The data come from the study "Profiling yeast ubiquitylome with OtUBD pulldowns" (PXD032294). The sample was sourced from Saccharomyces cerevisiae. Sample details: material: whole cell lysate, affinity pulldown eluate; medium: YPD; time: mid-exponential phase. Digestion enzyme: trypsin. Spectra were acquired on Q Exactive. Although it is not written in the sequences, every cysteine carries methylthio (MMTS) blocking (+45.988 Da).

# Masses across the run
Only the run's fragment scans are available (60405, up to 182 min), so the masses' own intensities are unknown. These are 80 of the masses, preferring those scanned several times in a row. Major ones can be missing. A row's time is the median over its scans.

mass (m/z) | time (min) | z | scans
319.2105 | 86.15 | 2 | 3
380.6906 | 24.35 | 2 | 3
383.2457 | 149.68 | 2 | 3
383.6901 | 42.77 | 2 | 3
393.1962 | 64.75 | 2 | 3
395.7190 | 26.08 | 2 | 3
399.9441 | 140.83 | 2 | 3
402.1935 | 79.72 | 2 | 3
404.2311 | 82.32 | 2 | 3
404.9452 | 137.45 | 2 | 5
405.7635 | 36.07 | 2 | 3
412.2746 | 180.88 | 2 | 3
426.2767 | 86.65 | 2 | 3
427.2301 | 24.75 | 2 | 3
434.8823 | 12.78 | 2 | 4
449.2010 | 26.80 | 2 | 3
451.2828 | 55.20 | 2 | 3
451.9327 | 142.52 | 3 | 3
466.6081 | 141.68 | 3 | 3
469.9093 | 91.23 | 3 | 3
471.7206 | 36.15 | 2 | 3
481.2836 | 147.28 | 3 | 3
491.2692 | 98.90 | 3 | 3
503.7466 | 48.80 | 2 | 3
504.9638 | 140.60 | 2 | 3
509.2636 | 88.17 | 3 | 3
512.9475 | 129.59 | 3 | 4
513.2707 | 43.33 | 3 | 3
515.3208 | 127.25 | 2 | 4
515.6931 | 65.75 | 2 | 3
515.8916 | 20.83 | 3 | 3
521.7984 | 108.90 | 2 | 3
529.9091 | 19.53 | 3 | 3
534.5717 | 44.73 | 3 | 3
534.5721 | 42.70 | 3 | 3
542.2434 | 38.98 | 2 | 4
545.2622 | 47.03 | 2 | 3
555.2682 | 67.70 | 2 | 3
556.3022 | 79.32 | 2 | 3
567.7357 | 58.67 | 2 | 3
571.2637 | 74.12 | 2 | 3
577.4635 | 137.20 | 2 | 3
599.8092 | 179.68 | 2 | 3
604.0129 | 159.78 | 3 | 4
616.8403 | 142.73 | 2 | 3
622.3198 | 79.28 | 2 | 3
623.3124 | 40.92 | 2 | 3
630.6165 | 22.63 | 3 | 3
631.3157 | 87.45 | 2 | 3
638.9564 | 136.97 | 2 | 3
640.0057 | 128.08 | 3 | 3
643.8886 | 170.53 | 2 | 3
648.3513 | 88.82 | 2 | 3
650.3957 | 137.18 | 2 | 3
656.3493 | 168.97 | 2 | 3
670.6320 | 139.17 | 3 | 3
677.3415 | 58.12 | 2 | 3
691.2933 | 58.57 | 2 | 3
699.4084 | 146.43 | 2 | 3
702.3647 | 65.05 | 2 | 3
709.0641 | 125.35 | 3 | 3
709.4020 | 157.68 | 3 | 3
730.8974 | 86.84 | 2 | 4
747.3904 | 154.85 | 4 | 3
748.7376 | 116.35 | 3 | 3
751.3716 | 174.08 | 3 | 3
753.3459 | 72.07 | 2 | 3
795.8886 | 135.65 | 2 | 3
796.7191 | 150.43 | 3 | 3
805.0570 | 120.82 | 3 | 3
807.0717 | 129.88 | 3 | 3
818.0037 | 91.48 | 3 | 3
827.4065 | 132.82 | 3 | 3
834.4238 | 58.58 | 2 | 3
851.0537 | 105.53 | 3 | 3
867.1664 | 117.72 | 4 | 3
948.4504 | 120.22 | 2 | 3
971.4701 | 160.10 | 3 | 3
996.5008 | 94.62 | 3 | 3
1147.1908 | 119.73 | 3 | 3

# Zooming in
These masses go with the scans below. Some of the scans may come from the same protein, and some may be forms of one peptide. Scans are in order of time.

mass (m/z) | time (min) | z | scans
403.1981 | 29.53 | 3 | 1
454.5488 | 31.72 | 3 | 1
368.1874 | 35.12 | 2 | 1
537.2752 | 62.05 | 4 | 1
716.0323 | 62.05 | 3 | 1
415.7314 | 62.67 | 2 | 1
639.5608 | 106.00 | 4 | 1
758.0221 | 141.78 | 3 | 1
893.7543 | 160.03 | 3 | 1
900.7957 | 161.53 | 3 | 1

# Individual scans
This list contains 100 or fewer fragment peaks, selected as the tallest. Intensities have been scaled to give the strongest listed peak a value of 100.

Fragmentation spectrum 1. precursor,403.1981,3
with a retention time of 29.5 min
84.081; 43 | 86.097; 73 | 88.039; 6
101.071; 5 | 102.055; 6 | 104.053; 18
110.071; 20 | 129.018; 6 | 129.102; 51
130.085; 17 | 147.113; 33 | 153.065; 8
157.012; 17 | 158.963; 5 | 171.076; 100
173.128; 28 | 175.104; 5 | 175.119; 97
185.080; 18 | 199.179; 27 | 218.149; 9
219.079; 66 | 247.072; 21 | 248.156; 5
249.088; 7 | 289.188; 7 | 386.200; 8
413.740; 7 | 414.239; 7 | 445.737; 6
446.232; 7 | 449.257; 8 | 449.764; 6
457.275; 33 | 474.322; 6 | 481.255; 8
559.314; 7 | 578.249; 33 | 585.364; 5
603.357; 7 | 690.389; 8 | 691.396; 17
Match: DMAGTM(+15.99)KPAAAK - 99%
Fragment ions: 147.113 [y1+], 218.149 [y2+], 289.188 [y3+], 457.275 [y5+], 585.364 [y6+], 445.737 [y9++], 481.255 [y10++], 247.072 [b2+], 129.102 [y1-H2O+], 130.085 [y1-NH3+], 413.740 [y9-CH4SO++], 449.257 [y10-CH4SO++], 88.039 [a1+], 219.079 [a2+], 84.081 [K-NH3 immonium], 104.053 [M immonium], 414.239 [y9-CH4SO++ 13C]

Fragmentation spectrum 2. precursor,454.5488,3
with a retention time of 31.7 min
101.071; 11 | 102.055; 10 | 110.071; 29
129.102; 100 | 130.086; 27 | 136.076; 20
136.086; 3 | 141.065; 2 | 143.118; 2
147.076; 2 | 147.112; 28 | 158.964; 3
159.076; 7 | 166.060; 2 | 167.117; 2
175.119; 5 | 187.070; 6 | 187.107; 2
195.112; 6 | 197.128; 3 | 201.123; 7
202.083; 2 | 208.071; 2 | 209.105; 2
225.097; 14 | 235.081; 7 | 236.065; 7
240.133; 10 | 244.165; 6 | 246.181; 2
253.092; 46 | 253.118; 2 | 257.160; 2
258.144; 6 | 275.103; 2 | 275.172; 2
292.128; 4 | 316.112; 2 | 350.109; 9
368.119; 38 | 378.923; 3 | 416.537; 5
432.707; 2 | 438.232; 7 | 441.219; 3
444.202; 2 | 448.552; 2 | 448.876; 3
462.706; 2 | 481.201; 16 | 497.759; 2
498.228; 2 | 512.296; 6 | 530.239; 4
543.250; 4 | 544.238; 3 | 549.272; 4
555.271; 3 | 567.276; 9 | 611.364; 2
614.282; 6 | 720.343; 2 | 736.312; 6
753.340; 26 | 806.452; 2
Match: DHDLKGEEYQK - 99%
Fragment ions: 147.112 [y1+], 275.172 [y2+], 438.232 [y3+], 567.276 [y4+], 753.340 [y6+], 441.219 [y7++], 497.759 [y8++], 555.271 [y9++], 253.092 [b2+], 368.119 [b3+], 481.201 [b4+], 462.706 [b8++], 544.238 [b9++], 129.102 [y1-H2O+], 130.086 [y1-NH3+], 257.160 [y2-H2O+], 258.144 [y2-NH3+], 549.272 [y4-H2O+], 736.312 [y6-NH3+], 432.707 [y7-NH3++], 235.081 [b2-H2O+], 350.109 [b3-H2O+], 225.097 [a2+], 448.552 [prec-H2O+++], 448.876 [prec-NH3+++], 159.076 [internal GE-CO], 187.070 [internal GE], 292.128 [internal YQ], 316.112 [internal GEE], 101.071 [Q immonium], 102.055 [E immonium], 110.071 [H immonium], 136.076 [Y immonium]

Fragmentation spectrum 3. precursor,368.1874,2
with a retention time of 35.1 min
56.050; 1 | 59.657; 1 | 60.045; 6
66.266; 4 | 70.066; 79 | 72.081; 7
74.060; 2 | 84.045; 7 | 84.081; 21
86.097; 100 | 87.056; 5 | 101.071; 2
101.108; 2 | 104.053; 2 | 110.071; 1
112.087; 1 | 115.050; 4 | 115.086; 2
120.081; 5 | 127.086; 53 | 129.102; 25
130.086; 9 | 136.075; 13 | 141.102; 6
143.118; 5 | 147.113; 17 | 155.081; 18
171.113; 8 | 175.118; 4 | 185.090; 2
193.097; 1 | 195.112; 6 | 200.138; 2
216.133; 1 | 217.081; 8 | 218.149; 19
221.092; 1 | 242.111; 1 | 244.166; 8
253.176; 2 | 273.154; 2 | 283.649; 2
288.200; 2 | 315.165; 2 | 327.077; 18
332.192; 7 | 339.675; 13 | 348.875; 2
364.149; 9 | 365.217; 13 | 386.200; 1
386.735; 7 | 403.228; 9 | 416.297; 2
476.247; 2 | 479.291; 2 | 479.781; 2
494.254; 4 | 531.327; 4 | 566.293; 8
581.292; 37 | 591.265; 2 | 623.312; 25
Match: GPSEFAK - 99%
Fragment ions: 147.113 [y1+], 218.149 [y2+], 365.217 [y3+], 581.292 [y5+], 339.675 [y6++], 155.081 [b2+], 242.111 [b3+], 129.102 [y1-H2O+], 130.086 [y1-NH3+], 200.138 [y2-H2O+], 476.247 [y4-H2O+], 127.086 [a2+], 185.090 [internal PS], 217.081 [internal SE], 364.149 [internal SEF], 60.045 [S immonium], 70.066 [P immonium], 84.045 [E-H2O immonium], 84.081 [K-NH3 immonium], 101.108 [K immonium], 120.081 [F immonium]
Likely also present: LGYANAK, charge 2, m/z 368.70; its peaks: 171.113 [b2+], 332.192 [y3+], 403.228 [y4+], 566.293 [y5+], 623.312 [y6+]

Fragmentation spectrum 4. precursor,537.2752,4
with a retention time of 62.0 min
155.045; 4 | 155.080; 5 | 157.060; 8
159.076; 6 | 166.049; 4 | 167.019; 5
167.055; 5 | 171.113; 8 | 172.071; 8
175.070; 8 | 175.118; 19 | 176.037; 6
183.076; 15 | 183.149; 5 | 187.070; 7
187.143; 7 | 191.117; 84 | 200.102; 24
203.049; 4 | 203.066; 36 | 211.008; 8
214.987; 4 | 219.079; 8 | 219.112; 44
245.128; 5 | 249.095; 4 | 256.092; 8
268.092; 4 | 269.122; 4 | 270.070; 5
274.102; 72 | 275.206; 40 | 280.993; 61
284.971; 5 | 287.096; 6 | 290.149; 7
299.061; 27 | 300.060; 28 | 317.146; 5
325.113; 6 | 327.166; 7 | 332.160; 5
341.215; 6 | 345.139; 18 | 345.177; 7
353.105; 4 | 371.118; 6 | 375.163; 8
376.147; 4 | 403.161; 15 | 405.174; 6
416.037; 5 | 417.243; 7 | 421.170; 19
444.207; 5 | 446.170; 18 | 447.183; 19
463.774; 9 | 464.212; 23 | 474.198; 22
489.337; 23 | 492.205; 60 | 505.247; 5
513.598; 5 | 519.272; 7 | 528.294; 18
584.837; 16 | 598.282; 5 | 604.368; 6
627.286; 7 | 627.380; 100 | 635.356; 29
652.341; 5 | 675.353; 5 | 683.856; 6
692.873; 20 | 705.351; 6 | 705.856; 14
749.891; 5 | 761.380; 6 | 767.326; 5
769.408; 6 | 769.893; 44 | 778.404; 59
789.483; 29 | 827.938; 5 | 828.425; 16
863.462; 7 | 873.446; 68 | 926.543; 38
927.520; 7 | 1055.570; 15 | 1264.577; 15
Match: FASDAVGNDTLEHGKDTIKK - 99%
Fragment ions: 275.206 [y2+], 489.337 [y4+], 604.368 [y5+], 789.483 [y7+], 926.543 [y8+], 463.774 [y8++], 1055.570 [y9+], 528.294 [y9++], 584.837 [y10++], 635.356 [y11++], 692.873 [y12++], 749.891 [y13++], 778.404 [y14++], 519.272 [y14+++], 827.938 [y15++], 863.462 [y16++], 219.112 [b2+], 421.170 [b4+], 492.205 [b5+], 769.408 [y14-H2O++], 769.893 [y14-NH3++], 403.161 [b4-H2O+], 474.198 [b5-H2O+], 191.117 [a2+], 464.212 [a5+], 159.076 [internal AS], 171.113 [internal AV], 172.071 [internal GN], 175.070 [internal SD-CO], 187.070 [internal DA], 203.066 [internal SD], 256.092 [internal ASD-H2O], 274.102 [internal ASD], 287.096 [internal GND], 327.166 [internal KDT-H2O], 345.139 [internal ASDA], 345.177 [internal KDT], 444.207 [internal NDTL]

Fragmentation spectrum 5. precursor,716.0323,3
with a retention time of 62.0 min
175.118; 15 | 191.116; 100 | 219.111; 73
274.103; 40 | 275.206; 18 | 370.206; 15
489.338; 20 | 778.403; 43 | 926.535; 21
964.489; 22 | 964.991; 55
Same neutral mass as scan 4, at another charge and at about the same time. The peaks in common include that scan's b2+, y2+, y4+, y8+ and y14++.
Match: FASDAVGNDTLEHGKDTIKK - 90%
Fragment ions: 275.206 [y2+], 489.338 [y4+], 926.535 [y8+], 778.403 [y14++], 964.489 [y18++], 219.111 [b2+], 191.116 [a2+], 274.103 [internal ASD]

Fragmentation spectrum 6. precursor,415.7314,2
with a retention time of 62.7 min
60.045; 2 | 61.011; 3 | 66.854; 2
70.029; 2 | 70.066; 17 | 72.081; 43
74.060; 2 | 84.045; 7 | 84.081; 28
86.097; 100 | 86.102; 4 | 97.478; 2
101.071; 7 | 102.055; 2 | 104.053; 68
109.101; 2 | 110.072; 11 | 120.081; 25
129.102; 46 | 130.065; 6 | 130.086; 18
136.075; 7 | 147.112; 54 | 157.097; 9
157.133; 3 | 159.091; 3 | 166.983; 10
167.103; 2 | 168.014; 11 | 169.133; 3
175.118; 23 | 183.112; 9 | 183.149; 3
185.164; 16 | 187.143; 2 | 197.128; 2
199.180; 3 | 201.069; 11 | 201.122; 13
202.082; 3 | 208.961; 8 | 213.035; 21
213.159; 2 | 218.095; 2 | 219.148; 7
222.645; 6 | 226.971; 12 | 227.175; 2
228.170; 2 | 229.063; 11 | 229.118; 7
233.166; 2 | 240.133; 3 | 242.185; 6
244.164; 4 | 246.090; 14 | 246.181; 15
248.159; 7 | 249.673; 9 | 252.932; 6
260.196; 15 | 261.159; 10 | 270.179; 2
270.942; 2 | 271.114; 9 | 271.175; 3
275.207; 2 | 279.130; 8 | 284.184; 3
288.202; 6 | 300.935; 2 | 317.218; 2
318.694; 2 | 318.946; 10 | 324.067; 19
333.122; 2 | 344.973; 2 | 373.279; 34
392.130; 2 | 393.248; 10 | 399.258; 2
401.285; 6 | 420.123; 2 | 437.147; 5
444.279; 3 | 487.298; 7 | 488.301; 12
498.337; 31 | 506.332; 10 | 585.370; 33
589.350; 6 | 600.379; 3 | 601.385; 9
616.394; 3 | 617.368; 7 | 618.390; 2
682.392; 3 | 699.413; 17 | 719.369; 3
Match: MNSPILR - 99%
Fragment ions: 175.118 [y1+], 288.202 [y2+], 401.285 [y3+], 498.337 [y4+], 249.673 [y4++], 585.370 [y5+], 699.413 [y6+], 246.090 [b2+], 333.122 [b3+], 271.175 [y2-NH3+], 284.184 [y5-H2O++], 682.392 [y6-NH3+], 229.063 [b2-NH3+], 218.095 [a2+], 60.045 [S immonium], 70.066 [P immonium], 86.097 [L/I immonium], 104.053 [M immonium]

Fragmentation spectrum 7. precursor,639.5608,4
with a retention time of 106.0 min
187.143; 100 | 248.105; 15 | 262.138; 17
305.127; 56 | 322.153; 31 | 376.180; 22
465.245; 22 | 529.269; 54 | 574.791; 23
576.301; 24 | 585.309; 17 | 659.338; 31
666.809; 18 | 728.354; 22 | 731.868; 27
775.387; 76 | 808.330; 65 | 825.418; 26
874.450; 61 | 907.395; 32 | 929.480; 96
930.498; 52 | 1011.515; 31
Match: KNTSLDCVWISNHHVAQSLNDK - 99%
Fragment ions: 262.138 [y2+], 376.180 [y3+], 576.301 [y5+], 775.387 [y7+], 874.450 [y8+], 1011.515 [y9+], 574.791 [y10++], 731.868 [y13++], 659.338 [b6+], 808.330 [b7+], 907.395 [b8+], 666.809 [y12-NH3++]

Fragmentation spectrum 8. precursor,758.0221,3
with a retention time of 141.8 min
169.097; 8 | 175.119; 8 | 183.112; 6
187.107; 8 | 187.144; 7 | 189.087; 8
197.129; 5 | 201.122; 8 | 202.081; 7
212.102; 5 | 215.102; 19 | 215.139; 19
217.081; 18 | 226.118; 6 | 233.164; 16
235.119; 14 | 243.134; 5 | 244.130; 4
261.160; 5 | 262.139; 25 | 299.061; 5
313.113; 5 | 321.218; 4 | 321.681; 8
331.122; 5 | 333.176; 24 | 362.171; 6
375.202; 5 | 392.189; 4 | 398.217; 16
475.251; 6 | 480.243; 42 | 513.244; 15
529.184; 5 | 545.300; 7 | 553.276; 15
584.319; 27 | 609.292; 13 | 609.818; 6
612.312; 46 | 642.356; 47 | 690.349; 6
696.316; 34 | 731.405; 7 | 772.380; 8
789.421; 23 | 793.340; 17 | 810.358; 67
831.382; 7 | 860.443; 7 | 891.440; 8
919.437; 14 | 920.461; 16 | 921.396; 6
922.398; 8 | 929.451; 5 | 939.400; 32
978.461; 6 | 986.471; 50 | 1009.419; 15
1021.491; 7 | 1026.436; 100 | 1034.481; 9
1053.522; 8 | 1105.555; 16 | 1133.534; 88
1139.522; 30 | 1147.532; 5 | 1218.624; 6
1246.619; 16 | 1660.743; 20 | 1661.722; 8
Match: VDFIHPGYGFLSENSEFADK - 99%
Fragment ions: 262.139 [y2+], 333.176 [y3+], 480.243 [y4+], 609.292 [y5+], 696.316 [y6+], 810.358 [y7+], 939.400 [y8+], 1026.436 [y9+], 1139.522 [y10+], 1660.743 [y15+], 215.102 [b2+], 362.171 [b3+], 475.251 [b4+], 612.312 [b5+], 929.451 [b8+], 986.471 [b9+], 1133.534 [b10+], 1246.619 [b11+], 244.130 [y2-H2O+], 793.340 [y7-NH3+], 921.396 [y8-H2O+], 1009.419 [y9-NH3+], 187.107 [a2+], 584.319 [a5+], 1218.624 [a11+], 183.112 [internal LS-H2O], 189.087 [internal SE-CO], 201.122 [internal LS], 202.081 [internal NS], 217.081 [internal SE], 233.164 [internal FI-CO], 235.119 [internal HP], 261.160 [internal FI], 313.113 [internal SEN-H2O], 331.122 [internal SEN], 398.217 [internal FIH], 513.244 [internal DFIH]

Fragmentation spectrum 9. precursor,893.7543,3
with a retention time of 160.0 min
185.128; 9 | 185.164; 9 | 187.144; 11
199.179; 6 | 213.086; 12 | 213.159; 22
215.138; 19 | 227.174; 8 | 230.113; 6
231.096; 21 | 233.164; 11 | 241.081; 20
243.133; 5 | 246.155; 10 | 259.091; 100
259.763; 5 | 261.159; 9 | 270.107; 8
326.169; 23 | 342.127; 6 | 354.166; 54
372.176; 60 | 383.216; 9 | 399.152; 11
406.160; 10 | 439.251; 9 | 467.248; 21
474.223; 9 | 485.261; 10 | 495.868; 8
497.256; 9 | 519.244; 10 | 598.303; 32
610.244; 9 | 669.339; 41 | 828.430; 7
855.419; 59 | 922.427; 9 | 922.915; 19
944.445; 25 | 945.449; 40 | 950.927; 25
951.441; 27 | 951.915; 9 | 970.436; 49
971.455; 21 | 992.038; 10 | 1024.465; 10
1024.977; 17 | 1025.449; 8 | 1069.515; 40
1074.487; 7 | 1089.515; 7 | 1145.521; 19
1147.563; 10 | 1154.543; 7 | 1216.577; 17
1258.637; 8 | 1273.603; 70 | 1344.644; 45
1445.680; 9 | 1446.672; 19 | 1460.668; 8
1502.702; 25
Match: EEILFFGPDEGTAGFVDWATNHAR - 99%
Fragment ions: 246.155 [y2+], 383.216 [y3+], 497.256 [y4+], 598.303 [y5+], 669.339 [y6+], 855.419 [y7+], 970.436 [y8+], 1069.515 [y9+], 1216.577 [y10+], 1273.603 [y11+], 1344.644 [y12+], 1445.680 [y13+], 1502.702 [y14+], 922.427 [y17++], 950.927 [y18++], 1024.465 [y19++], 1154.543 [y21++], 259.091 [b2+], 372.176 [b3+], 485.261 [b4+], 326.169 [y6-H2O++], 1145.521 [y21-H2O++], 241.081 [b2-H2O+], 354.166 [b3-H2O+], 467.248 [b4-H2O+], 231.096 [a2+], 199.179 [internal IL-CO], 213.086 [internal PD], 215.138 [internal EI-CO], 227.174 [internal IL], 230.113 [internal GTA], 233.164 [internal LF-CO], 243.133 [internal EI], 261.159 [internal LF], 270.107 [internal GPD], 342.127 [internal PDE], 399.152 [internal GPDE]

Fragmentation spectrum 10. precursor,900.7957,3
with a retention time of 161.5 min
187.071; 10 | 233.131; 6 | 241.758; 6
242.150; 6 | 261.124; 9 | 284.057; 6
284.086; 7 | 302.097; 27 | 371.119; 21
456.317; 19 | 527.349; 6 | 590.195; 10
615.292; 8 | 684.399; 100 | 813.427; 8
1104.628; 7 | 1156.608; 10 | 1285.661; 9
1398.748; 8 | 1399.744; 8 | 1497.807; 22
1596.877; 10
Match: DGESVDASDLLVVLEEETLPPSQKK as its M+2 isotope - 90%
Fragment ions: 684.399 [y6+], 1156.608 [y10+], 1285.661 [y11+], 1398.748 [y12+], 1497.807 [y13+], 1596.877 [y14+], 302.097 [b3+], 284.086 [b3-H2O+], 371.119 [b4-H2O+], 187.071 [internal GE], 1399.744 [y12+ 13C]

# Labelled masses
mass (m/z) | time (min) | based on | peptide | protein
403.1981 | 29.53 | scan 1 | DMAGTM(+15.99)KPAAAK | PYC2 (or a close relative)
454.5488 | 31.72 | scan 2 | DHDLKGEEYQK | STT4
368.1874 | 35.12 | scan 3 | GPSEFAK | PYC2
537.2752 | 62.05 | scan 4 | FASDAVGNDTLEHGKDTIKK | GDH2
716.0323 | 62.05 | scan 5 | FASDAVGNDTLEHGKDTIKK | GDH2
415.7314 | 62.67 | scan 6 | MNSPILR | DSE1
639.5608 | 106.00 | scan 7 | KNTSLDCVWISNHHVAQSLNDK | DSE1
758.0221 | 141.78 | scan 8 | VDFIHPGYGFLSENSEFADK | PYC2 (or a close relative)
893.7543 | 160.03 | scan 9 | EEILFFGPDEGTAGFVDWATNHAR | GDH2
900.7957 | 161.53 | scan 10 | DGESVDASDLLVVLEEETLPPSQKK as its M+2 isotope | PYC2

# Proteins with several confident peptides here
- Scans 1, 3, 8 and 10: 4 peptides of Pyruvate carboxylase 2 (PYC2, P32327). These scans cover residues 96-115, 544-550, 736-747 and 1156-1180 of its 1180 residues. 2 of the peptides could also come from a close relative.
- Scans 4, 5 and 9: 2 peptides of NAD-specific glutamate dehydrogenase (GDH2, P33327). These scans cover residues 148-167 and 672-695 of its 1092 residues.
- Scans 6 and 7: 2 peptides of Protein DSE1 (DSE1, P40077). These scans cover residues 50-56 and 316-337 of its 573 residues.